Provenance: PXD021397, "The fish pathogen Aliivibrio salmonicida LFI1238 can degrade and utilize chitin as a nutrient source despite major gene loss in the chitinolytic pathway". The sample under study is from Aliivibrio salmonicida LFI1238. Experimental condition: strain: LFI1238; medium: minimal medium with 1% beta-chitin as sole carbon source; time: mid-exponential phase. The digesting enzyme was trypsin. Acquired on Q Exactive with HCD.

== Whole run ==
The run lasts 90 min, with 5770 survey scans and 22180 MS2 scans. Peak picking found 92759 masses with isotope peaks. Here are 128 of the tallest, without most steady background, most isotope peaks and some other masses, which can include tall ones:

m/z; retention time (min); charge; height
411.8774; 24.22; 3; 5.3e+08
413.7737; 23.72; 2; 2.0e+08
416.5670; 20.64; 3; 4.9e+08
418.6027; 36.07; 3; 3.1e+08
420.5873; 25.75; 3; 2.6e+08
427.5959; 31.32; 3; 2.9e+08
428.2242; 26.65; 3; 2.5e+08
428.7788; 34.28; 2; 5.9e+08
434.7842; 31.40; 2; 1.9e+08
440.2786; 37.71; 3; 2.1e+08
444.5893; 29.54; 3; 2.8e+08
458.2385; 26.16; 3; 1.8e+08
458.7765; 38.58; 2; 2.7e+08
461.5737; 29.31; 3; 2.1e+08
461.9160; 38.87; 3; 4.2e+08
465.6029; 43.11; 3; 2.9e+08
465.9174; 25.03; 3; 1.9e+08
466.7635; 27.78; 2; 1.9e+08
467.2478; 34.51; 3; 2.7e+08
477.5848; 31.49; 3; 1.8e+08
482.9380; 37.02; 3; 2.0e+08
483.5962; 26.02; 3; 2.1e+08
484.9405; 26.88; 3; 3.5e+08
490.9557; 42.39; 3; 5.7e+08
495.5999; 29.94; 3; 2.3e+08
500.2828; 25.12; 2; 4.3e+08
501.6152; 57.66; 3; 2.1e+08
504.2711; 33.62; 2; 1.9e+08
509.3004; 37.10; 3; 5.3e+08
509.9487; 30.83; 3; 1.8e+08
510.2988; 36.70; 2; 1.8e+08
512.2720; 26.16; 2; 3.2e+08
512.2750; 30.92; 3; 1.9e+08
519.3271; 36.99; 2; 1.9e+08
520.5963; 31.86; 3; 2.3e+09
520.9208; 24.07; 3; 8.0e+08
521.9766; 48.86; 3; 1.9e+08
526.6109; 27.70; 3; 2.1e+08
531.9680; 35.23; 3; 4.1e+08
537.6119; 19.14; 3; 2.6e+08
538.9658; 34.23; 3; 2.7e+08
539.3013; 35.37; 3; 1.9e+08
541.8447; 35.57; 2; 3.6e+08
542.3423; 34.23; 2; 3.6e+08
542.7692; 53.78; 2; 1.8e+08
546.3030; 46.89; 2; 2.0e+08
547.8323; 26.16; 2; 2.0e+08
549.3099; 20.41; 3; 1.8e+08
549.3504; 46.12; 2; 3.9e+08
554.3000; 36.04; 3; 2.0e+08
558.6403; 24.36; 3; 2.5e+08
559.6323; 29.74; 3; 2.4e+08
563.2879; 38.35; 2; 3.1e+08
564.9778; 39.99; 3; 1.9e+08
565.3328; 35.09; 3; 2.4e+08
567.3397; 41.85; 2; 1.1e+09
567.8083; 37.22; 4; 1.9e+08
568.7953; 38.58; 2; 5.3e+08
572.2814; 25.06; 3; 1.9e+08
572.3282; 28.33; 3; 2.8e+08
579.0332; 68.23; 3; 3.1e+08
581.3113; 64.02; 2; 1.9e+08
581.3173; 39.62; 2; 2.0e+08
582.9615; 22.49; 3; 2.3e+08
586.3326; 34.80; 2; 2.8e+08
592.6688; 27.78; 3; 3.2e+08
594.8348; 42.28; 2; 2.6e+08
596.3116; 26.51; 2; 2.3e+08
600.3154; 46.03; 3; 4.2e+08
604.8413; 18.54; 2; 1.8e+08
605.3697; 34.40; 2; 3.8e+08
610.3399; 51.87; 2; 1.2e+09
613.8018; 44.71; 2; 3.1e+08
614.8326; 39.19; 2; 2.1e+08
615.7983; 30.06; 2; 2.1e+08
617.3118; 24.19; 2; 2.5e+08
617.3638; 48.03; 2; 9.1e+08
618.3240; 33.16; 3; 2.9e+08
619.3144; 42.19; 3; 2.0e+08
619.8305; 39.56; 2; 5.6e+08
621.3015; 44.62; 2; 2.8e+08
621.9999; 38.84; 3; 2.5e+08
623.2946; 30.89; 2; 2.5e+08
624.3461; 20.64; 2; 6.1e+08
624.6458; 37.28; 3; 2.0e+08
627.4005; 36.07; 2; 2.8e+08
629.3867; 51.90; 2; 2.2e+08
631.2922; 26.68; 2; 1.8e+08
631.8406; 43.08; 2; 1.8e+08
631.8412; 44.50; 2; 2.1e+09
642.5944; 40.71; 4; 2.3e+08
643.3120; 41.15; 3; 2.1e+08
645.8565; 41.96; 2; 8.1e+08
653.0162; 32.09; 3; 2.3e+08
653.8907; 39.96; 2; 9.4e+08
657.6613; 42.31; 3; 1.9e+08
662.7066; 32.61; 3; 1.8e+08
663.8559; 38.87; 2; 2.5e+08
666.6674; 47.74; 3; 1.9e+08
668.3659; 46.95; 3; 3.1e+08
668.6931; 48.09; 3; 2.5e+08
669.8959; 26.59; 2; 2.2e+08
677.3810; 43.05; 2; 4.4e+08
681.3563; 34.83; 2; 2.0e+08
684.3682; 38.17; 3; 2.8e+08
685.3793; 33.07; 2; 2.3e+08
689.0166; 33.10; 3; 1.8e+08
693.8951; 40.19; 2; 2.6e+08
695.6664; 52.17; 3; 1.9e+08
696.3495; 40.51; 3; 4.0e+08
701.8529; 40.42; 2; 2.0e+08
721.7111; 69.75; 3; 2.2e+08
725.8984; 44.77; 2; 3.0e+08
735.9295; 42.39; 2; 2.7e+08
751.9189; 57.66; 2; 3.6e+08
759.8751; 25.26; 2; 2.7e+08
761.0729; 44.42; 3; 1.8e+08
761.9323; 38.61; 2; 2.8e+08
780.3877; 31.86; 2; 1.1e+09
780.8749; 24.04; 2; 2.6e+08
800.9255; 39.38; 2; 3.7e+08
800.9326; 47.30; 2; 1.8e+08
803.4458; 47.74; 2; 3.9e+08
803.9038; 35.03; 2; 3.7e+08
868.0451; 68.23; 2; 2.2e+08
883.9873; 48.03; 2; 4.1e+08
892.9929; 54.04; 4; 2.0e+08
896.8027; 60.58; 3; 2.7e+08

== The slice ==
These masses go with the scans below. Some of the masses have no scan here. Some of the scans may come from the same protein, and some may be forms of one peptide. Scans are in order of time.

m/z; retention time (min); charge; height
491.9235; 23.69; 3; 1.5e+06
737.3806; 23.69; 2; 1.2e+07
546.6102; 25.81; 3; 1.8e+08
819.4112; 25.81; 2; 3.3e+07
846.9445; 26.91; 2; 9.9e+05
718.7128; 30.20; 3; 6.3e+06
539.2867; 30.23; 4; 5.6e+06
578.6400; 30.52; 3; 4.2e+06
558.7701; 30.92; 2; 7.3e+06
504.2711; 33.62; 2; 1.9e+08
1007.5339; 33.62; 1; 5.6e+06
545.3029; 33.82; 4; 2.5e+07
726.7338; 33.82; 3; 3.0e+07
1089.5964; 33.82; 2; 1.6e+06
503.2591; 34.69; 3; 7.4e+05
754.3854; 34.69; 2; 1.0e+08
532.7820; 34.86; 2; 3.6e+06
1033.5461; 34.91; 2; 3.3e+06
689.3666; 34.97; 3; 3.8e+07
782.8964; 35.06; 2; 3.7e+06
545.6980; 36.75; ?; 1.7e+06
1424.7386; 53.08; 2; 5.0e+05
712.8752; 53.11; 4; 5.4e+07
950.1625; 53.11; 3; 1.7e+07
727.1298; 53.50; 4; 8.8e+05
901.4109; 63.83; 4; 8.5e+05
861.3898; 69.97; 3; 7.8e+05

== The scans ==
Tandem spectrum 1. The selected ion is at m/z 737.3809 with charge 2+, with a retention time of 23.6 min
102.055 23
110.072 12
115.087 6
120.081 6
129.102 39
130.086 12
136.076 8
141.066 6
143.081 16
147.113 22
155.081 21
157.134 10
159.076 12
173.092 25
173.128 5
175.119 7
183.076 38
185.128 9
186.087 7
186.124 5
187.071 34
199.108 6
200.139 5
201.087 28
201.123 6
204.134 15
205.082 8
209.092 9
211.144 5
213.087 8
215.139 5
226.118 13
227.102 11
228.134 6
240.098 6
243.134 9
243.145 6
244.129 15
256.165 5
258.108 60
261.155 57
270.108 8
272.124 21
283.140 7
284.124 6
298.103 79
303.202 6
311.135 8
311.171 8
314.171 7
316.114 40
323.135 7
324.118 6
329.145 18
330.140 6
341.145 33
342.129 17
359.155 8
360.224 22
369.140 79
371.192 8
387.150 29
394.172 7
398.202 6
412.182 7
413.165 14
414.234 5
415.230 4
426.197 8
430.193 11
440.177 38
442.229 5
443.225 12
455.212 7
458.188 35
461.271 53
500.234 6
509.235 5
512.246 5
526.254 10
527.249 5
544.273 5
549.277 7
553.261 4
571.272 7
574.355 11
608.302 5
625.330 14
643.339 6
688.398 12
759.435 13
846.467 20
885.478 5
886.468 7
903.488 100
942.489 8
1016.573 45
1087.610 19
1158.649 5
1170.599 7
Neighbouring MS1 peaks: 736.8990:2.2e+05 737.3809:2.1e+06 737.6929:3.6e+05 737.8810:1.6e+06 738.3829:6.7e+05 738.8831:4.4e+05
Ion assignments:
- 147.113: y1
- 261.155: y2
- 360.224: y3
- 461.271: y4
- 574.355: y5
- 688.398: y6
- 759.435: y7
- 846.467: y8
- 903.488: y9
- 1016.573: y10
- 1087.610: y11
- 1158.649: y12
- 201.087: b2
- 316.114: b3
- 387.150: b4
- 458.188: b5
- 571.272: b6
- 129.102: y1-H2O
- 130.086: y1-NH3
- 243.145: y2-H2O
- 244.129: y2-NH3
- 885.478: y9-H2O
- 886.468: y9-NH3
- 183.076: b2-H2O
- 298.103: b3-H2O
- 369.140: b4-H2O
- 440.177: b5-H2O
- 553.261: b6-H2O
- 102.055: a1
- 173.092: a2
- 359.155: a4
- 430.193: a5
- 115.087: int AA-CO
- 141.066: int SA-H2O
- 143.081: int AA
- 157.134: int AL-CO
- 159.076: int SA
- 173.128: int TV-CO
- 185.128: int AL
- 186.087: int AN
- 187.071: int AD
- 200.139: int NI-CO
- 201.123: int TV
- 215.139: int IT
- 228.134: int NI
- 256.165: int AAL
- 258.108: int ADA
- 329.145: int ADAA
- 330.140: int GSAN
- 371.192: int DAAL
Interpretation: EADAALGSANITVNK (prob. 99%)

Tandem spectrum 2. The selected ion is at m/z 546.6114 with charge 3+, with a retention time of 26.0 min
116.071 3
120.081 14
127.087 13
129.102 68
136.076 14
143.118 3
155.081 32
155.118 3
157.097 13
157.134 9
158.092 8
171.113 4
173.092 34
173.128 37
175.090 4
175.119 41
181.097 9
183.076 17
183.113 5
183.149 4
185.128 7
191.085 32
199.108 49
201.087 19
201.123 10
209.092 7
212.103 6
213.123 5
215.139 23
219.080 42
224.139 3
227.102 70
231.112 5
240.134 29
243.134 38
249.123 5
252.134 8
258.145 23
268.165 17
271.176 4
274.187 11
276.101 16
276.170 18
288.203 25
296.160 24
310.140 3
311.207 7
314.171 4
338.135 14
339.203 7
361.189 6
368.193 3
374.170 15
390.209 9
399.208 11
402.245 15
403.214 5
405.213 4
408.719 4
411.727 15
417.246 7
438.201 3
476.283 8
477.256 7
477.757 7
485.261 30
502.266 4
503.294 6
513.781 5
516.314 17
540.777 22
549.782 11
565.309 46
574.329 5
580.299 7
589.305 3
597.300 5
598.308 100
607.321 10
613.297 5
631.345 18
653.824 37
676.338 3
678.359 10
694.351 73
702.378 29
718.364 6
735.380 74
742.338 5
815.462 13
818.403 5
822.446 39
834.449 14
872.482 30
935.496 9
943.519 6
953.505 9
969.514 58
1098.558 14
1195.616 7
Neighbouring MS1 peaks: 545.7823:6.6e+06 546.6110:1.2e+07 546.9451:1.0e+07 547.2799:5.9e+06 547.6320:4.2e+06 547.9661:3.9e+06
Ion assignments:
- 175.119: y1
- 274.187: y2
- 402.245: y3
- 565.309: y4
- 694.351: y5
- 822.446: y6
- 411.727: y6^2
- 969.514: y7
- 485.261: y7^2
- 1098.558: y8
- 549.782: y8^2
- 1195.616: y9
- 598.308: y9^2
- 201.087: b2
- 314.171: b3
- 158.092: y1-NH3
- 676.338: y5-H2O
- 403.214: y6-NH3^2
- 540.777: y8-H2O^2
- 589.305: y9-H2O^2
- 653.824: y10-H2O^2
- 183.076: b2-H2O
- 296.160: b3-H2O
- 173.092: a2
- 374.170: int PEF
- 405.213: int EFK
- 502.266: int PEFK
- 120.081: immonium F
- 136.076: immonium Y
Interpretation: EALEPEFKEYQVR (prob. 99%)

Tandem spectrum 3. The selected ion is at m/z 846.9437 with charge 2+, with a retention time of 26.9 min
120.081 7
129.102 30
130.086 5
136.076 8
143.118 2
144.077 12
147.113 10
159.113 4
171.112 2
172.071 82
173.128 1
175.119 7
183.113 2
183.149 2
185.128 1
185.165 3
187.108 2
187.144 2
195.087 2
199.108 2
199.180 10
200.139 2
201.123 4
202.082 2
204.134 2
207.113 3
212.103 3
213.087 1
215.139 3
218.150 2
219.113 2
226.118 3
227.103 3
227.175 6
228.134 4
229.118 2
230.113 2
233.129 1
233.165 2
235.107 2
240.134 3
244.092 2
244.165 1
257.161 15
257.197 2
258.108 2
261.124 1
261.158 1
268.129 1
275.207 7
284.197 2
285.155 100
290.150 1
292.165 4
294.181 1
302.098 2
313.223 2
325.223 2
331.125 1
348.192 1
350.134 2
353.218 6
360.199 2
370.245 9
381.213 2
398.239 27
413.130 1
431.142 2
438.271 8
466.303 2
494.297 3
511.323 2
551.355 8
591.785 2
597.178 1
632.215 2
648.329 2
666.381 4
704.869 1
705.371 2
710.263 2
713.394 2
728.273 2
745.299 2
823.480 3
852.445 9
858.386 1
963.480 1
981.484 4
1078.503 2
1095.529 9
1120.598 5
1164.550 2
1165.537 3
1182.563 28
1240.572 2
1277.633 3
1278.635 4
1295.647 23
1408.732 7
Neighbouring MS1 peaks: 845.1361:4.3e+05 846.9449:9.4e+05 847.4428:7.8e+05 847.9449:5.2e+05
Ion assignments:
- 147.113: y1
- 275.207: y2
- 438.271: y3
- 551.355: y4
- 666.381: y5
- 852.445: y7
- 981.484: y8
- 1095.529: y9
- 1182.563: y10
- 591.785: y10^2
- 1295.647: y11
- 648.329: y11^2
- 1408.732: y12
- 704.869: y12^2
- 172.071: b2
- 285.155: b3
- 398.239: b4
- 511.323: b5
- 129.102: y1-H2O
- 130.086: y1-NH3
- 257.197: y2-H2O
- 963.480: y8-H2O
- 1078.503: y9-NH3
- 1164.550: y10-H2O
- 1165.537: y10-NH3
- 1277.633: y11-H2O
- 144.077: a2
- 257.161: a3
- 370.245: a4
- 143.118: int GL-CO
- 171.112: int GL
- 173.128: int LS-CO
- 183.113: int LS-H2O
- 199.180: int LI-CO
- 201.123: int LS
- 202.082: int SN
- 227.175: int LI
- 229.118: int DL
- 244.092: int NE
- 284.197: int GLI
- 292.165: int YK
- 302.098: int GED
- 331.125: int SNE
- 431.142: int EGED
- 136.076: immonium Y
- 705.371: y12^2 13C
- 1278.635: y11-H2O 13C
Interpretation: (+57.02)-GGLILSNEGEDLYKK (prob. 70%)

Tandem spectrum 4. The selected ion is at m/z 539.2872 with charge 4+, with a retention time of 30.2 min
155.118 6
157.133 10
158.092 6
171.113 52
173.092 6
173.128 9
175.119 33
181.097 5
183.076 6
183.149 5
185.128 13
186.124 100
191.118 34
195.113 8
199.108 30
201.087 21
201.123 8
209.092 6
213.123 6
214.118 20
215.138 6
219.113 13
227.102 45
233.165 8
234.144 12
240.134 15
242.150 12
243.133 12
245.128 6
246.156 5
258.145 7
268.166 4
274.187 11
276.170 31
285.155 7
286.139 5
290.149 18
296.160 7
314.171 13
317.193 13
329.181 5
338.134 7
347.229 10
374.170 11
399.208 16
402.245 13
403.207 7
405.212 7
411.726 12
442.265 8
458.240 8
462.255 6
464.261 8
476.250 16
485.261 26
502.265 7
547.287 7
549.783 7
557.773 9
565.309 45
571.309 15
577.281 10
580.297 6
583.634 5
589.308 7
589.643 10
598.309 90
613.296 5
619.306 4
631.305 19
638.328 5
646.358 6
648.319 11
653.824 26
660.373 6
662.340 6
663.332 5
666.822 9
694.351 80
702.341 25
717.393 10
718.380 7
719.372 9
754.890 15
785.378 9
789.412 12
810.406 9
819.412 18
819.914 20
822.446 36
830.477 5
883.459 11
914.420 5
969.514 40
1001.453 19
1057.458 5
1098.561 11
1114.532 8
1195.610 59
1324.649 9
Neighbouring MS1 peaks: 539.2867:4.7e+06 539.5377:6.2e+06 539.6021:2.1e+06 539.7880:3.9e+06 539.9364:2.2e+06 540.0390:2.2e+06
Compared with scan 2, this peptide measures about 516.31 Da heavier. Shared peaks include scan 2's y6, y6^2, y7, y7^2, y8, y8^2, y9 and y9^2. Shifted by that mass: scan 2's b2 to 717.393 (b7 here), b3 to 830.477 (b8 here).
Ion assignments:
- 175.119: y1
- 274.187: y2
- 402.245: y3
- 565.309: y4
- 694.351: y5
- 822.446: y6
- 411.726: y6^2
- 969.514: y7
- 485.261: y7^2
- 1098.561: y8
- 549.783: y8^2
- 1195.610: y9
- 598.309: y9^2
- 399.208: y9^3
- 1324.649: y10
- 719.372: y11^2
- 754.890: y12^2
- 819.412: y13^2
- 883.459: y14^2
- 589.308: y14^3
- 638.328: y15^3
- 171.113: b2
- 242.150: b3
- 646.358: b6
- 717.393: b7
- 830.477: b8
- 158.092: y1-NH3
- 476.250: y7-H2O^2
- 653.824: y10-H2O^2
- 810.406: y13-H2O^2
- 157.133: int AL-CO
- 173.092: int EA-CO
- 183.076: int EA-H2O
- 185.128: int AL
- 191.118: int AF-CO
- 199.108: int EP-CO
- 201.087: int EA
- 209.092: int EP-H2O
- 215.138: int LE-CO
- 219.113: int AF
- 227.102: int EP
- 240.134: int KE-H2O
- 243.133: int LE
- 258.145: int KE
- 276.170: int FK
- 296.160: int EAL-H2O
- 314.171: int EAL
- 329.181: int KEA
- 374.170: int PEF
- 405.212: int FKE
- 442.265: int KEAL
- 502.265: int PEFK
- 631.305: int PEFKE
- 589.643: y14^3 13C
- 819.914: y13^2 13C
Interpretation: AVAFKEALEPEFKEYQVR (prob. 99%)

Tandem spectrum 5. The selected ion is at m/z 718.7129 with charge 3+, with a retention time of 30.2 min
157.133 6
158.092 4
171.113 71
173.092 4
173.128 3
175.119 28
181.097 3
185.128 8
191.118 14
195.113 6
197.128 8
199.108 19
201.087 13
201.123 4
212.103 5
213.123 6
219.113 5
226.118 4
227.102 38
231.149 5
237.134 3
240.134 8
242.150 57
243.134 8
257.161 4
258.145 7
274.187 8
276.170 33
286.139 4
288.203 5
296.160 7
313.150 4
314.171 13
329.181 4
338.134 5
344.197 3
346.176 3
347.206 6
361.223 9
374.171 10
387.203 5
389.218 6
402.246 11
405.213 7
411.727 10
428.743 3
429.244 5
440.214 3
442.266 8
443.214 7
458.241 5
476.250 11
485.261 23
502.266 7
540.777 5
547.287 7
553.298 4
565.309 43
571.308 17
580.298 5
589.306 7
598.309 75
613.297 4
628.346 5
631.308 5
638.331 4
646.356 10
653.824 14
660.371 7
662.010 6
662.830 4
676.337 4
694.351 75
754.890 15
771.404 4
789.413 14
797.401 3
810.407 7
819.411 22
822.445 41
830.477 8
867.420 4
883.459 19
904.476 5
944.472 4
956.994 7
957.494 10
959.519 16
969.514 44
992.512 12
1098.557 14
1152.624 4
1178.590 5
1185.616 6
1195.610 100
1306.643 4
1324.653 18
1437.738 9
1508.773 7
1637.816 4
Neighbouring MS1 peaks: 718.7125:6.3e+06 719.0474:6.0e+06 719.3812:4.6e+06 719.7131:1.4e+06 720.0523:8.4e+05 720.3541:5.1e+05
The same neutral mass as scan 4, in a different charge state and at about the same time. Recurring here: that scan's y8, y9, y9^2, y10, y12^2, y13^2, y14^2 and y15^3.
Ion assignments:
- 175.119: y1
- 274.187: y2
- 402.246: y3
- 565.309: y4
- 694.351: y5
- 822.445: y6
- 411.727: y6^2
- 969.514: y7
- 485.261: y7^2
- 1098.557: y8
- 1195.610: y9
- 598.309: y9^2
- 1324.653: y10
- 662.830: y10^2
- 1437.738: y11
- 1508.773: y12
- 754.890: y12^2
- 1637.816: y13
- 819.411: y13^2
- 883.459: y14^2
- 956.994: y15^2
- 638.331: y15^3
- 992.512: y16^2
- 662.010: y16^3
- 171.113: b2
- 242.150: b3
- 389.218: b4
- 646.356: b6
- 830.477: b8
- 959.519: b9
- 1185.616: b11
- 158.092: y1-NH3
- 257.161: y2-NH3
- 676.337: y5-H2O
- 476.250: y7-H2O^2
- 540.777: y8-H2O^2
- 1178.590: y9-NH3
- 589.306: y9-H2O^2
- 1306.643: y10-H2O
- 653.824: y10-H2O^2
- 810.407: y13-H2O^2
- 628.346: b6-H2O
- 361.223: a4
- 157.133: int AL-CO
- 173.092: int EA-CO
- 185.128: int AL
- 191.118: int AF-CO
- 199.108: int EP-CO
- 201.087: int EA
- 219.113: int AF
- 227.102: int EP
- 240.134: int KE-H2O
- 243.134: int LE
- 258.145: int KE
- 276.170: int FK
- 296.160: int EAL-H2O
- 314.171: int EAL
- 329.181: int KEA
- 347.206: int AFK
- 374.171: int PEF
- 387.203: int FKE-H2O
- 405.213: int FKE
- 442.266: int KEAL
- 443.214: int EALE
- 502.266: int PEFK
- 631.308: int PEFKE
- 957.494: y15^2 13C
Interpretation: AVAFKEALEPEFKEYQVR (prob. 99%)

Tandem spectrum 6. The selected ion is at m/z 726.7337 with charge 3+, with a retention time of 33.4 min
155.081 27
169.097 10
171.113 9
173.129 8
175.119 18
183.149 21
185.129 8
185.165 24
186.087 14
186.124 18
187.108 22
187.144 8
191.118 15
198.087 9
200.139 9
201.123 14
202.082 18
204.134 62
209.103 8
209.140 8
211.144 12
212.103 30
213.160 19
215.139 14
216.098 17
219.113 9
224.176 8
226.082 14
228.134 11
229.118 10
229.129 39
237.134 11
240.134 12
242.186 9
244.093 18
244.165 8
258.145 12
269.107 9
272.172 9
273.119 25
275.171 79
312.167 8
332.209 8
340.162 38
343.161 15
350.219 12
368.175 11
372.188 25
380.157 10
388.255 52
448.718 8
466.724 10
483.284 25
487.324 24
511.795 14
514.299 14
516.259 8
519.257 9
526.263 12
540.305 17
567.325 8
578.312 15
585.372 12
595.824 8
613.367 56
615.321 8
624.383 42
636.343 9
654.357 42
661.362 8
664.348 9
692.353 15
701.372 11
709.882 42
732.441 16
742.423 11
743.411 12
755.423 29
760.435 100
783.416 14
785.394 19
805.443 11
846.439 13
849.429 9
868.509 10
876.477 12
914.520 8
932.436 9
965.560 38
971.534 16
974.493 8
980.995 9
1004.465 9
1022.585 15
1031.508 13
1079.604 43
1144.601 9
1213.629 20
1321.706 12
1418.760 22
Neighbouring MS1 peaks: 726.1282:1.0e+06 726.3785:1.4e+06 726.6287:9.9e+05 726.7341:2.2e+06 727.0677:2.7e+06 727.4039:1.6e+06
Ion assignments:
- 204.134: y2
- 275.171: y3
- 388.255: y4
- 487.324: y5
- 244.165: y5^2
- 624.383: y6
- 755.423: y7
- 868.509: y8
- 965.560: y9
- 483.284: y9^2
- 1022.585: y10
- 511.795: y10^2
- 1079.604: y11
- 540.305: y11^2
- 1321.706: y14
- 661.362: y14^2
- 1418.760: y15
- 709.882: y15^2
- 783.416: y16^2
- 242.186: b2
- 514.299: b5
- 613.367: b6
- 760.435: b7
- 971.534: b10
- 1213.629: b13
- 846.439: b17^2
- 186.124: y2-H2O
- 187.108: y2-NH3
- 258.145: y3-NH3
- 595.824: y12-NH3^2
- 701.372: y15-NH3^2
- 224.176: b2-H2O
- 742.423: b7-H2O
- 743.411: b7-NH3
- 585.372: a6
- 732.441: a7
- 155.081: int PG
- 171.113: int AV
- 183.149: int PL-CO
- 185.129: int IA
- 185.165: int VI-CO
- 186.087: int GQ
- 200.139: int LN-CO
- 202.082: int NS
- 209.140: int HV-CO
- 211.144: int PL
- 212.103: int PGG
- 213.160: int VI
- 228.134: int LN
- 237.134: int HV
- 269.107: int MH
- 273.119: int NSA
- 340.162: int PGGQ
- 350.219: int HVI
- 368.175: int MHV
- 372.188: int NSAV
- 578.312: int PLMHV
Interpretation: KLNSAVFPGGQGGPLMHVIAGK (prob. 99%)

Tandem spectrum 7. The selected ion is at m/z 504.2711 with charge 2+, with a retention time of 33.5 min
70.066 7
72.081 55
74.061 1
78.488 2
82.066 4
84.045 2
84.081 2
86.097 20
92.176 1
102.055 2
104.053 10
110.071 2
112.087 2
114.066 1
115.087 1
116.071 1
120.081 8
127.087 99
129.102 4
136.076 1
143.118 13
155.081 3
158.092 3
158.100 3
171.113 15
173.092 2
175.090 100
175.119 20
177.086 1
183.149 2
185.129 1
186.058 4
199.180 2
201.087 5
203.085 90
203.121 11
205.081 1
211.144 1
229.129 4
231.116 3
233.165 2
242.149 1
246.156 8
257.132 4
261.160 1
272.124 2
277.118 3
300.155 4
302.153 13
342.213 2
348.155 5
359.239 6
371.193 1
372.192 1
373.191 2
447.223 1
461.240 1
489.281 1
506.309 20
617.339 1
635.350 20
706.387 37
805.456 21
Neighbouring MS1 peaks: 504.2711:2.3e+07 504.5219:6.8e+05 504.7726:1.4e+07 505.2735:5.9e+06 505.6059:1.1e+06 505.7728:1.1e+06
Ion assignments:
- 175.119: y1
- 246.156: y2
- 359.239: y3
- 506.309: y4
- 635.350: y5
- 706.387: y6
- 805.456: y7
- 203.085: b2
- 302.153: b3
- 373.191: b4
- 158.092: y1-NH3
- 229.129: y2-NH3
- 342.213: y3-NH3
- 489.281: y4-NH3
- 617.339: y5-H2O
- 175.090: a2
- 143.118: int VA-CO
- 171.113: int VA
- 173.092: int AE-CO
- 185.129: int LA
- 201.087: int AE
- 203.121: int MV-CO
- 231.116: int MV
- 233.165: int FL-CO
- 261.160: int FL
- 277.118: int EF
- 300.155: int VAE
- 348.155: int AEF
- 447.223: int VAEF
- 461.240: int AEFL
- 72.081: immonium V
- 84.045: immonium E-H2O
- 86.097: immonium L/I
- 102.055: immonium E
- 104.053: immonium M
- 112.087: immonium R-NH3
- 120.081: immonium F
Interpretation: AMVAEFLAR (prob. 99%)

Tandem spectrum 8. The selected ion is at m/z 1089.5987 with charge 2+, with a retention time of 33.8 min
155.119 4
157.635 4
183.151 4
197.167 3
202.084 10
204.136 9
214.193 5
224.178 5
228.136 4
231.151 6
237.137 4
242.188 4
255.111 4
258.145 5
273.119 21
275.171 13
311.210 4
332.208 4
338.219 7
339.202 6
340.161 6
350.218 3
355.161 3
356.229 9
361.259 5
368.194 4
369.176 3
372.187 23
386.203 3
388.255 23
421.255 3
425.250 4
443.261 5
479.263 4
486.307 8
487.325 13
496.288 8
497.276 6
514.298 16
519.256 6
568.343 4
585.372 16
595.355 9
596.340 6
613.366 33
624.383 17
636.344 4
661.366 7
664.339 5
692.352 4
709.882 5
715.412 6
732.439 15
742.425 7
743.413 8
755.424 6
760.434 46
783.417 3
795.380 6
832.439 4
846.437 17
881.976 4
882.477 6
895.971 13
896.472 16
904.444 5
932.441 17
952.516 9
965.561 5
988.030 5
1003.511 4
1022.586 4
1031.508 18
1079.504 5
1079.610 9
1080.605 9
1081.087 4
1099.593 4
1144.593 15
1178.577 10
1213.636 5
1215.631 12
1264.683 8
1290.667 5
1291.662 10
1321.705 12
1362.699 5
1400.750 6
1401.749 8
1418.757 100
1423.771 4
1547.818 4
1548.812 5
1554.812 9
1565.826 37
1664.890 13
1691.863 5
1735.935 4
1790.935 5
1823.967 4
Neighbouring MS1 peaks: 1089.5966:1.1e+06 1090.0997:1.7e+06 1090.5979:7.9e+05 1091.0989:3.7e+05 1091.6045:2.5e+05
Same neutral mass as scan 6, in a different charge state and at about the same time. Shared peaks include scan 6's y7, y9, y10, y11, y14, y15, y15^2 and y16^2.
Ion assignments:
- 204.136: y2
- 275.171: y3
- 388.255: y4
- 487.325: y5
- 624.383: y6
- 755.424: y7
- 965.561: y9
- 1022.586: y10
- 1079.610: y11
- 1264.683: y13
- 1321.705: y14
- 1418.757: y15
- 709.882: y15^2
- 1565.826: y16
- 783.417: y16^2
- 1664.890: y17
- 1735.935: y18
- 242.188: b2
- 356.229: b3
- 443.261: b4
- 514.298: b5
- 613.366: b6
- 760.434: b7
- 1099.593: b11
- 1213.636: b13
- 1423.771: b15
- 1554.812: b16
- 1691.863: b17
- 846.437: b17^2
- 1790.935: b18
- 895.971: b18^2
- 952.516: b19^2
- 988.030: b20^2
- 258.145: y3-NH3
- 1548.812: y16-NH3
- 224.178: b2-H2O
- 338.219: b3-H2O
- 339.202: b3-NH3
- 425.250: b4-H2O
- 496.288: b5-H2O
- 497.276: b5-NH3
- 595.355: b6-H2O
- 596.340: b6-NH3
- 742.425: b7-H2O
- 743.413: b7-NH3
- 214.193: a2
- 486.307: a5
- 585.372: a6
- 732.439: a7
- 1081.087: p-NH3^2
- 202.084: int NS
- 228.136: int LN
- 237.137: int HV
- 255.111: int NSA-H2O
- 273.119: int NSA
- 340.161: int PGGQ
- 350.218: int HVI
- 372.187: int NSAV
- 386.203: int LNSA
- 421.255: int HVIA
- 896.472: b18^2 13C
- 1080.605: y11 13C
Interpretation: KLNSAVFPGGQGGPLMHVIAGK (prob. 99%)

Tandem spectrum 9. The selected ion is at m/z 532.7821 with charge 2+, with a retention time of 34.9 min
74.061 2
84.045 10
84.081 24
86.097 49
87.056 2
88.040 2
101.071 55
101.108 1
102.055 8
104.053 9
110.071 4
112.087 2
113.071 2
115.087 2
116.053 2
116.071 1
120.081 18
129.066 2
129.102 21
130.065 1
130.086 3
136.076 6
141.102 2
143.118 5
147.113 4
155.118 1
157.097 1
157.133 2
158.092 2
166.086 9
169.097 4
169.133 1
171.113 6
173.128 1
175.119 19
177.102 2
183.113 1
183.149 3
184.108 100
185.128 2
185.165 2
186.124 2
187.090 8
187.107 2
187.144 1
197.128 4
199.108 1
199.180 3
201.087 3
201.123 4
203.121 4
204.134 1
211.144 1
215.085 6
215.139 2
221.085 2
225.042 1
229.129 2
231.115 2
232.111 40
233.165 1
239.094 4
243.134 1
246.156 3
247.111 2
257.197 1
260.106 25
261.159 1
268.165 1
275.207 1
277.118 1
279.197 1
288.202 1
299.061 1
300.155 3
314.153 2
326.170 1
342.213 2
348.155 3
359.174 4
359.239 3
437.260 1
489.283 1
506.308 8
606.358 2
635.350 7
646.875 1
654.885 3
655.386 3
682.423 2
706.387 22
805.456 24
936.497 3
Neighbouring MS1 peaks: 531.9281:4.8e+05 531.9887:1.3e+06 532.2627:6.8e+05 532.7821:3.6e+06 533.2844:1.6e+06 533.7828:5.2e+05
Relative to scan 7, the neutral mass is about 57.02 Da heavier. The peaks in common include that scan's y1, y2, y3, y4, y5, y6 and y7. Shifted by that mass: scan 7's b2 to 260.106, b3 to 359.174.
Ion assignments:
- 175.119: y1
- 246.156: y2
- 359.239: y3
- 506.308: y4
- 635.350: y5
- 706.387: y6
- 805.456: y7
- 936.497: y8
- 129.066: b1
- 260.106: b2
- 359.174: b3
- 158.092: y1-NH3
- 229.129: y2-NH3
- 342.213: y3-NH3
- 489.283: y4-NH3
- 101.071: a1
- 232.111: a2
- 143.118: int VA-CO
- 157.133: int LA-CO
- 171.113: int VA
- 185.128: int LA
- 201.087: int AE
- 203.121: int MV-CO
- 231.115: int MV
- 233.165: int FL-CO
- 261.159: int FL
- 277.118: int EF
- 300.155: int VAE
- 348.155: int AEF
- 84.045: immonium E-H2O
- 86.097: immonium L/I
- 102.055: immonium E
- 104.053: immonium M
- 112.087: immonium R-NH3
- 120.081: immonium F
Interpretation: (+57.02)-AMVAEFLAR (prob. 90%)

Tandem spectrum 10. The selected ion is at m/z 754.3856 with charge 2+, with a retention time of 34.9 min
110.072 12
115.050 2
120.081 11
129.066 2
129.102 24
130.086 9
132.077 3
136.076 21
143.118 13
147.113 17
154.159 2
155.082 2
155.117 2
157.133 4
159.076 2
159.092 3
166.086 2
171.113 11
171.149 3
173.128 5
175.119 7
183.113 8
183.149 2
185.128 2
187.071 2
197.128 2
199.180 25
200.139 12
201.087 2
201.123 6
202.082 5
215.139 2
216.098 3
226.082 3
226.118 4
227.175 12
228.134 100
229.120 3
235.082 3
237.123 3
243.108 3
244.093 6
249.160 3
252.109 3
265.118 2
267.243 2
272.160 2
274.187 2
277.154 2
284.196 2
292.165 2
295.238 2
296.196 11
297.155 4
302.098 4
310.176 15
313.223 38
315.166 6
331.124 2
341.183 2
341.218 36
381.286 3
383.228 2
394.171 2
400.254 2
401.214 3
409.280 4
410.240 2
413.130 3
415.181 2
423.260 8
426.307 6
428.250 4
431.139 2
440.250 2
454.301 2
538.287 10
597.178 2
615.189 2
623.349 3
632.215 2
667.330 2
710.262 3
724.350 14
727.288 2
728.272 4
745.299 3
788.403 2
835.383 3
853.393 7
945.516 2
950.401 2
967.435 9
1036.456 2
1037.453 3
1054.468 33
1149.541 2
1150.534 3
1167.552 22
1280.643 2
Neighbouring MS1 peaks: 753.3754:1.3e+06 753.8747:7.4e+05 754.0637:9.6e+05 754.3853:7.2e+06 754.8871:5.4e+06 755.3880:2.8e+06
Ion assignments:
- 147.113: y1
- 310.176: y2
- 423.260: y3
- 538.287: y4
- 667.330: y5
- 724.350: y6
- 853.393: y7
- 967.435: y8
- 1054.468: y9
- 1167.552: y10
- 1280.643: y11
- 115.050: b2
- 228.134: b3
- 341.218: b4
- 454.301: b5
- 129.102: y1-H2O
- 130.086: y1-NH3
- 292.165: y2-H2O
- 835.383: y7-H2O
- 950.401: y8-NH3
- 1036.456: y9-H2O
- 1149.541: y10-H2O
- 1150.534: y10-NH3
- 200.139: a3
- 313.223: a4
- 426.307: a5
- 143.118: int GL-CO
- 159.076: int EG-CO
- 171.113: int GL
- 173.128: int LS-CO
- 183.113: int LS-H2O
- 187.071: int EG
- 199.180: int LI-CO
- 201.123: int LS
- 202.082: int SN
- 216.098: int NE-CO
- 226.082: int NE-H2O
- 227.175: int LI
- 229.120: int DL
- 244.093: int NE
- 249.160: int LY-CO
- 277.154: int LY
- 284.196: int GLI
- 297.155: int LSN-H2O
- 302.098: int GED
- 315.166: int LSN
- 331.124: int SNE
- 415.181: int GEDL
- 428.250: int ILSN
- 431.139: int EGED
- 136.076: immonium Y
- 1037.453: y9-H2O 13C
Interpretation: GGLILSNEGEDLYK (prob. 99%)

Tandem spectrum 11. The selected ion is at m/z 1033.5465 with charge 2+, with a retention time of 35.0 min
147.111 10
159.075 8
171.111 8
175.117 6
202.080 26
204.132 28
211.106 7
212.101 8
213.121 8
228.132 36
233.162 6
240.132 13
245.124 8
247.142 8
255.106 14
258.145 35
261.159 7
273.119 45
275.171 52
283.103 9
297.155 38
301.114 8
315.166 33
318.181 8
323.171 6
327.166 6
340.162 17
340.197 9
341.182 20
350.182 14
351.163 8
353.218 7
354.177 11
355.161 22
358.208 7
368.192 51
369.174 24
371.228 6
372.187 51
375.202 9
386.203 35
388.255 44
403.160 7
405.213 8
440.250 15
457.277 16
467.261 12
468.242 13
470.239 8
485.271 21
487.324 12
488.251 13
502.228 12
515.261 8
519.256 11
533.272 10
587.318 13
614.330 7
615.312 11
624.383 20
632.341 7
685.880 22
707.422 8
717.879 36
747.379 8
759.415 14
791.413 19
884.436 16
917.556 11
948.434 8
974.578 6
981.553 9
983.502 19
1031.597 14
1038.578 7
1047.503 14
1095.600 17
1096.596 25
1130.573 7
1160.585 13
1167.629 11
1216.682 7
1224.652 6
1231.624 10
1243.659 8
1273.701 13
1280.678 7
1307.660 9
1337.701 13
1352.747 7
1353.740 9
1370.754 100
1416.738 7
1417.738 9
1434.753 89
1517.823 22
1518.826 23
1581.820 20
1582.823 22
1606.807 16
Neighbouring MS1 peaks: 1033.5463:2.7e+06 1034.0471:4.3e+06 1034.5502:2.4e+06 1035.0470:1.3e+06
Relative to scan 6, the neutral mass is about 112.10 Da lighter. Recurring here: that scan's y2, y3, y4, y5 and y6.
Ion assignments:
- 147.111: y1
- 204.132: y2
- 275.171: y3
- 388.255: y4
- 487.324: y5
- 624.383: y6
- 981.553: y9
- 1038.578: y10
- 1095.600: y11
- 1280.678: y13
- 1337.701: y14
- 1434.753: y15
- 717.879: y15^2
- 1581.820: y16
- 791.413: y16^2
- 228.132: b2
- 315.166: b3
- 386.203: b4
- 485.271: b5
- 632.341: b6
- 258.145: y3-NH3
- 371.228: y4-NH3
- 707.422: y7-CH4SO
- 917.556: y9-CH4SO
- 974.578: y10-CH4SO
- 1031.597: y11-CH4SO
- 1216.682: y13-CH4SO
- 1273.701: y14-CH4SO
- 1370.754: y15-CH4SO
- 685.880: y15-CH4SO^2
- 1517.823: y16-CH4SO
- 759.415: y16-CH4SO^2
- 211.106: b2-NH3
- 297.155: b3-H2O
- 368.192: b4-H2O
- 369.174: b4-NH3
- 467.261: b5-H2O
- 468.242: b5-NH3
- 614.330: b6-H2O
- 615.312: b6-NH3
- 358.208: a4
- 457.277: a5
- 159.075: int SA
- 171.111: int AV
- 202.080: int NS
- 212.101: int PGG
- 247.142: int VF
- 255.106: int NSA-H2O
- 273.119: int NSA
- 318.181: int AVF
- 340.162: int PGGQ
- 372.187: int NSAV
- 405.213: int SAVF
- 1518.826: y16-CH4SO 13C
- 1582.823: y16 13C
Interpretation: LNSAVFPGGQGGPLM(+15.99)HVIAGK (prob. 98%)

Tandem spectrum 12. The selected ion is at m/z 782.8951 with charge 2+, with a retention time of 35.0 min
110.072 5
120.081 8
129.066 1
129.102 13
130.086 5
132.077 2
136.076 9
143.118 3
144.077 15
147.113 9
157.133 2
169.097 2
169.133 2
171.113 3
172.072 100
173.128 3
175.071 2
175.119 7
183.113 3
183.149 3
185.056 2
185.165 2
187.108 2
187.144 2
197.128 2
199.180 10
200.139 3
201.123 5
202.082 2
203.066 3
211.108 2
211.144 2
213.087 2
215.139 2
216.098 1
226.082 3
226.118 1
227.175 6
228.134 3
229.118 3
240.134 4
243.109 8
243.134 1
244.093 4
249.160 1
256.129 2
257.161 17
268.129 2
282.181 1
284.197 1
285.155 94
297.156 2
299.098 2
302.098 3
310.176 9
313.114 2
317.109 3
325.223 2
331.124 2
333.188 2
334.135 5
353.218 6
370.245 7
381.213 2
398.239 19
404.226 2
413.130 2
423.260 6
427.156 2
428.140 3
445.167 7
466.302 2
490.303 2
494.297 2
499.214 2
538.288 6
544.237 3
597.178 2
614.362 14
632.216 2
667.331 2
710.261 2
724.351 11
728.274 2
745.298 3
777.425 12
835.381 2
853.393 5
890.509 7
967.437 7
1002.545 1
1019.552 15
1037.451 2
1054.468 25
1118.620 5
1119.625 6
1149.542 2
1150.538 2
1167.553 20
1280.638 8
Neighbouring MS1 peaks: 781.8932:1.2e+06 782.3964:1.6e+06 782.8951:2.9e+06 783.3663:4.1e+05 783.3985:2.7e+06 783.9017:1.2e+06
Against scan 10, the neutral mass is about 57.02 Da heavier. The peaks in common include scan 10's y4, y5, y6, y7, y8, y9, y10 and y11. Moved by the same mass: that scan's b2 to 172.072, b3 to 285.155, b4 to 398.239.
Ion assignments:
- 147.113: y1
- 310.176: y2
- 423.260: y3
- 538.288: y4
- 667.331: y5
- 724.351: y6
- 853.393: y7
- 967.437: y8
- 1054.468: y9
- 1167.553: y10
- 1280.638: y11
- 172.072: b2
- 285.155: b3
- 398.239: b4
- 129.102: y1-H2O
- 130.086: y1-NH3
- 835.381: y7-H2O
- 1037.451: y9-NH3
- 1149.542: y10-H2O
- 144.077: a2
- 257.161: a3
- 370.245: a4
- 143.118: int GL-CO
- 171.113: int GL
- 173.128: int LS-CO
- 183.113: int LS-H2O
- 199.180: int LI-CO
- 201.123: int LS
- 202.082: int SN
- 216.098: int NE-CO
- 226.082: int NE-H2O
- 227.175: int LI
- 229.118: int DL
- 244.093: int NE
- 284.197: int GLI
- 302.098: int GED
- 313.114: int SNE-H2O
- 331.124: int SNE
- 136.076: immonium Y
- 1150.538: y10-H2O 13C
Interpretation: (+57.02)-GGLILSNEGEDLYK (prob. 70%)

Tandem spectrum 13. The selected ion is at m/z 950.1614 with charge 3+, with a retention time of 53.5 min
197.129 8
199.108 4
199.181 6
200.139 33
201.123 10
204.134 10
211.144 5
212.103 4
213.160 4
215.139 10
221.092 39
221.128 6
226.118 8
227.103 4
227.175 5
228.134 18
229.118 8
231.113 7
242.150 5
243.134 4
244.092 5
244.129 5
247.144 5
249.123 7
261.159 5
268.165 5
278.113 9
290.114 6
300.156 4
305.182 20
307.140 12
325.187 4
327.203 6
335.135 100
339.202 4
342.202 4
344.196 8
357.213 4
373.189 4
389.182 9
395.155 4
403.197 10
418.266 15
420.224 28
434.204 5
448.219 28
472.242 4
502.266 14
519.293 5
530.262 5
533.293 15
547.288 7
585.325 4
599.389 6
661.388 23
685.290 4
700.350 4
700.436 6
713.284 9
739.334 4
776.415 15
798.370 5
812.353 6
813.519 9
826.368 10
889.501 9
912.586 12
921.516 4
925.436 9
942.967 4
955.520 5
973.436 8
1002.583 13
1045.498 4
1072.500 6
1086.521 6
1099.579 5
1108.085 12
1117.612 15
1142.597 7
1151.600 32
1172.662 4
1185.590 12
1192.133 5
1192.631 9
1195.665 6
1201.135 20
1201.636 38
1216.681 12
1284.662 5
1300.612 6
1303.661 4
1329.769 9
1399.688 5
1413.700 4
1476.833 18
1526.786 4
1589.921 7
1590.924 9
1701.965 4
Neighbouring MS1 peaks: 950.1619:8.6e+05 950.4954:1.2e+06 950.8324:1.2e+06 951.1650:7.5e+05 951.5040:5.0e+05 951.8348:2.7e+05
Ion assignments:
- 204.134: y2
- 305.182: y3
- 418.266: y4
- 533.293: y5
- 661.388: y6
- 776.415: y7
- 889.501: y8
- 1002.583: y9
- 1117.612: y10
- 1216.681: y11
- 1329.769: y12
- 1476.833: y13
- 1589.921: y14
- 1108.085: y20^2
- 1151.600: y21^2
- 1201.135: y22^2
- 221.092: b2
- 335.135: b3
- 448.219: b4
- 547.288: b5
- 201.123: y4-NH3^2
- 1142.597: y21-H2O^2
- 1192.133: y22-H2O^2
- 1192.631: y22-NH3^2
- 530.262: b5-NH3
- 307.140: a3
- 420.224: a4
- 519.293: a5
- 197.129: int IT-H2O
- 199.181: int LI-CO
- 200.139: int NI-CO
- 213.160: int IV
- 215.139: int IT
- 227.175: int LI
- 228.134: int NI
- 229.118: int DL
- 244.092: int EN
- 244.129: int DK
- 261.159: int LF
- 278.113: int YN
- 327.203: int NIV
- 342.202: int DLI
- 357.213: int IDK
- 472.242: int IDKD
- 1201.636: y22^2 13C
- 1590.924: y14 13C
Interpretation: GYNIVSGSTENHLFLVDLIDKDITGK (prob. 99%)

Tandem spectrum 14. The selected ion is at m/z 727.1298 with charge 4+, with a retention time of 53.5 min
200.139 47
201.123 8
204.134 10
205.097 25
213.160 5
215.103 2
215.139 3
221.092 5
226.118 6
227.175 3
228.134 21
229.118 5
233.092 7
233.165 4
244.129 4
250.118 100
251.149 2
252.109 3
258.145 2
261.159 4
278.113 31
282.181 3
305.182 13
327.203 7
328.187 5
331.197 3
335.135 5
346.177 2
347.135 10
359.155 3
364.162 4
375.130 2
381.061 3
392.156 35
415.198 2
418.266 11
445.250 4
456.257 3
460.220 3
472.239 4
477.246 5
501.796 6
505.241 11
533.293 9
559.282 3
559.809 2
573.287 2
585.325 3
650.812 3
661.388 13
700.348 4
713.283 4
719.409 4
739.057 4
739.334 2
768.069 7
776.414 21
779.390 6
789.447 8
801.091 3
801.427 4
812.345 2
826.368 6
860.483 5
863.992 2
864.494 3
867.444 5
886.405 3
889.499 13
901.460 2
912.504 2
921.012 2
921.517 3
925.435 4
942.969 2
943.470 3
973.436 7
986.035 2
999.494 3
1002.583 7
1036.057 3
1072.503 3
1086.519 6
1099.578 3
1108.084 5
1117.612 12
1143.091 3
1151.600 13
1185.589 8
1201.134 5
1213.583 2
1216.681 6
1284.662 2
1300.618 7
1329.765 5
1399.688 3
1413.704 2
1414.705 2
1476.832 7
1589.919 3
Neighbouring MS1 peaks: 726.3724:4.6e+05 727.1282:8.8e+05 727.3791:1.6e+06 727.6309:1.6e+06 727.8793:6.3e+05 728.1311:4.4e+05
Compared with scan 13, this peptide measures about 57.03 Da heavier. Recurring here: scan 13's y10, y11, y12, y13, y14, y20^2, y21^2 and y22^2. Shifted by that mass: scan 13's b2 to 278.113, b3 to 392.156, b4 to 505.241.
Ion assignments:
- 204.134: y2
- 305.182: y3
- 418.266: y4
- 533.293: y5
- 661.388: y6
- 331.197: y6^2
- 776.414: y7
- 889.499: y8
- 445.250: y8^2
- 1002.583: y9
- 501.796: y9^2
- 1117.612: y10
- 1216.681: y11
- 1329.765: y12
- 1476.832: y13
- 1589.919: y14
- 863.992: y15^2
- 921.012: y16^2
- 1036.057: y18^2
- 1108.084: y20^2
- 739.057: y20^3
- 1151.600: y21^2
- 768.069: y21^3
- 1201.134: y22^2
- 801.091: y22^3
- 278.113: b2
- 392.156: b3
- 505.241: b4
- 901.460: b24^3
- 201.123: y4-NH3^2
- 258.145: y5-H2O^2
- 912.504: y16-NH3^2
- 1143.091: y21-NH3^2
- 375.130: b3-NH3
- 250.118: a2
- 364.162: a3
- 477.246: a4
- 200.139: int NI-CO
- 213.160: int IV
- 215.103: int VD
- 215.139: int IT
- 227.175: int LI
- 228.134: int NI
- 229.118: int DL
- 233.165: int LF-CO
- 244.129: int DK
- 251.149: int HL
- 252.109: int NH
- 261.159: int LF
- 327.203: int NIV
- 328.187: int LVD
- 359.155: int DKD
- 472.239: int IDKD
- 801.427: y22^3 13C
- 864.494: y15^2 13C
- 921.517: y16^2 13C
Interpretation: (+57.02)-GYNIVSGSTENHLFLVDLIDKDITGK (prob. 65%)

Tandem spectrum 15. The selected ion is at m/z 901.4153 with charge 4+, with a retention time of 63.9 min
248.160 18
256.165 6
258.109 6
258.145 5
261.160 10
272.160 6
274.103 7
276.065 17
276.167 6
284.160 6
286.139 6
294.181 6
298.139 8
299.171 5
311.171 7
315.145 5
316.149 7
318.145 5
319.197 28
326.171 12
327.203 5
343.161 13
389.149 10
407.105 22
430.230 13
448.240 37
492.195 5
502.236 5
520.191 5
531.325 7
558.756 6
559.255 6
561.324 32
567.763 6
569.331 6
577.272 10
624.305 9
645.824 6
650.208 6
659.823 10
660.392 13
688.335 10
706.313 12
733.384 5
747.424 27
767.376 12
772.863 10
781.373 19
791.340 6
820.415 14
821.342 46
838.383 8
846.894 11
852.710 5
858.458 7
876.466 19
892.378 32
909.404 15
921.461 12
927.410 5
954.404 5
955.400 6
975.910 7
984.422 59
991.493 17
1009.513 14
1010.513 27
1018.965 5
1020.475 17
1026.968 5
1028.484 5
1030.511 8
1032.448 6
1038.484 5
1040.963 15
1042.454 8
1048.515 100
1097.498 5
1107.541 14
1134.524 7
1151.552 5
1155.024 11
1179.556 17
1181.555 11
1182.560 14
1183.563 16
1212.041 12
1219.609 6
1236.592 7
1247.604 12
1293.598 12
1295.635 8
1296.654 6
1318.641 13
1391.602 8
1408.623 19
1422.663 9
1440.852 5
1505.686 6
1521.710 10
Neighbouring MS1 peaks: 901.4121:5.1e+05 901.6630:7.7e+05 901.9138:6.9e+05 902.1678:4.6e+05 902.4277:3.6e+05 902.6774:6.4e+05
Ion assignments:
- 248.160: y2
- 319.197: y3
- 448.240: y4
- 561.324: y5
- 660.392: y6
- 747.424: y7
- 876.466: y8
- 991.493: y9
- 1048.515: y10
- 1179.556: y11
- 1293.598: y12
- 1408.623: y13
- 1521.710: y14
- 577.272: b5
- 706.313: b6
- 821.342: b7
- 892.378: b8
- 1020.475: b9
- 1134.524: b10
- 567.763: b10^2
- 1247.604: b11
- 624.305: b11^2
- 1318.641: b12
- 659.823: b12^2
- 688.335: b13^2
- 781.373: b14^2
- 846.894: b15^2
- 984.422: b17^2
- 1040.963: b18^2
- 1097.498: b19^2
- 1155.024: b20^2
- 1212.041: b21^2
- 430.230: y4-H2O
- 272.160: y5-H2O^2
- 858.458: y8-H2O
- 1030.511: y10-H2O
- 1391.602: y13-NH3
- 558.756: b10-H2O^2
- 772.863: b14-NH3^2
- 838.383: b15-NH3^2
- 975.910: b17-NH3^2
- 1032.448: b18-NH3^2
- 1219.609: a11
- 276.065: int C(+57.02)D
- 298.139: int ESV-H2O
- 299.171: int NLA
- 315.145: int AGW
- 316.149: int ESV
- 343.161: int LDN
- 389.149: int C(+57.02)DI
- 407.105: int MC(+57.02)D
- 502.236: int C(+57.02)DIL
- 520.191: int MC(+57.02)DI
- 559.255: b10-H2O^2 13C
Interpretation: RGFSEEDAKNLAGWMC(+57.02)DILDNMGDESVIEATK picked at isotope +1 (prob. 99%)

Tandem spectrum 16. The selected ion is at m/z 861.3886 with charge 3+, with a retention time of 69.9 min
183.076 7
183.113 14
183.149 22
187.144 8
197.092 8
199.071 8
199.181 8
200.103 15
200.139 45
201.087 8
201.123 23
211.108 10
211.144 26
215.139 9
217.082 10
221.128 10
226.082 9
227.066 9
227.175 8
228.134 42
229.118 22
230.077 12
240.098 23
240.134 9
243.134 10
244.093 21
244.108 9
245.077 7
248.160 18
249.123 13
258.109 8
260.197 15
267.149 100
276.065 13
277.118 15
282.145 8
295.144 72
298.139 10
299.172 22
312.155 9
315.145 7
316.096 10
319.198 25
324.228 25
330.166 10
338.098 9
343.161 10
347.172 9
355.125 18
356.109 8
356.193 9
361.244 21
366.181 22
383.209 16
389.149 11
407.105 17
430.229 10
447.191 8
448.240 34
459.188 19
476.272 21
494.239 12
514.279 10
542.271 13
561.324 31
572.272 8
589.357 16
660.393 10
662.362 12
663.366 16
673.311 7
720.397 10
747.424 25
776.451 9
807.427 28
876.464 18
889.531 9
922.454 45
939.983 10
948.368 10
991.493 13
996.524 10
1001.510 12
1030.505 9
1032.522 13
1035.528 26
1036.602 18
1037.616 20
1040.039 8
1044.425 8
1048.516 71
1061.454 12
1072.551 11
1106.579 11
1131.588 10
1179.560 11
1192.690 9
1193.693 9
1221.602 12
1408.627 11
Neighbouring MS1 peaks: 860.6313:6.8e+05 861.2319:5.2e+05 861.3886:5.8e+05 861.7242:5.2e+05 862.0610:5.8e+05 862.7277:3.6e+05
Ion assignments:
- 248.160: y2
- 319.198: y3
- 448.240: y4
- 561.324: y5
- 660.393: y6
- 747.424: y7
- 876.464: y8
- 991.493: y9
- 1048.516: y10
- 1179.560: y11
- 1408.627: y13
- 228.134: b2
- 299.172: b3
- 356.193: b4
- 542.271: b5
- 673.311: b6
- 948.368: b8
- 1061.454: b9
- 430.229: y4-H2O
- 1030.505: y10-H2O
- 211.108: b2-NH3
- 282.145: b3-NH3
- 1044.425: b9-NH3
- 200.139: a2
- 514.279: a5
- 315.145: int AGW
- 343.161: int LDN
- 389.149: int C(+57.02)DI
- 407.105: int MC(+57.02)D
Interpretation: NLAGWMC(+57.02)DILDNMGDESVIEATK (prob. 99%)

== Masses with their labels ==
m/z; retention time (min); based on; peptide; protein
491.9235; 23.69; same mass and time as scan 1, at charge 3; EADAALGSANITVNK; glyA
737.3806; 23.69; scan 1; EADAALGSANITVNK; glyA
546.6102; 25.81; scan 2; EALEPEFKEYQVR; glyA
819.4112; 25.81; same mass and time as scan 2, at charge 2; EALEPEFKEYQVR; glyA
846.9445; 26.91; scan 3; (+57.02)-GGLILSNEGEDLYKK (uncertain); glyA, if the peptide is right
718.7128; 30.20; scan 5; AVAFKEALEPEFKEYQVR; glyA
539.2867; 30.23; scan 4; AVAFKEALEPEFKEYQVR; glyA
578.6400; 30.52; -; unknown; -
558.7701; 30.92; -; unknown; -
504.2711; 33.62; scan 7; AMVAEFLAR; glyA
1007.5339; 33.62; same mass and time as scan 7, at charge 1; AMVAEFLAR; glyA
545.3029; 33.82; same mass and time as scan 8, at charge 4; KLNSAVFPGGQGGPLMHVIAGK; glyA
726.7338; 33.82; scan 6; KLNSAVFPGGQGGPLMHVIAGK; glyA
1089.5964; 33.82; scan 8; KLNSAVFPGGQGGPLMHVIAGK; glyA
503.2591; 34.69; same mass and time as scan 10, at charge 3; GGLILSNEGEDLYK; glyA
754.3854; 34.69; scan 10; GGLILSNEGEDLYK; glyA
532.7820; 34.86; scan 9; (+57.02)-AMVAEFLAR; glyA
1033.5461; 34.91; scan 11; LNSAVFPGGQGGPLM(+15.99)HVIAGK; glyA
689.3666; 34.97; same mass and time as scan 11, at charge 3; LNSAVFPGGQGGPLM(+15.99)HVIAGK; glyA
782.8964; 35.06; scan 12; (+57.02)-GGLILSNEGEDLYK (uncertain); glyA, if the peptide is right
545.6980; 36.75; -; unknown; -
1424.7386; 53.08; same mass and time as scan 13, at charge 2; GYNIVSGSTENHLFLVDLIDKDITGK; glyA
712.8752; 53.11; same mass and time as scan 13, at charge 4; GYNIVSGSTENHLFLVDLIDKDITGK; glyA
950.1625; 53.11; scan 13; GYNIVSGSTENHLFLVDLIDKDITGK; glyA
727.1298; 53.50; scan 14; (+57.02)-GYNIVSGSTENHLFLVDLIDKDITGK (uncertain); glyA, if the peptide is right
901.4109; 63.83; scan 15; RGFSEEDAKNLAGWMC(+57.02)DILDNMGDESVIEATK picked at isotope +1; glyA
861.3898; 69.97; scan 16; NLAGWMC(+57.02)DILDNMGDESVIEATK; glyA

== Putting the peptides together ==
- Scans 1, 2, 4, 5, 6, 7, 8, 9, 10, 11, 13, 15 and 16: 10 peptides of Serine hydroxymethyltransferase (glyA, B6EHX0). These scans cover residues 236-289, 296-345 and 371-402 of its 416 residues. Scans 3, 12 and 14 may belong here too.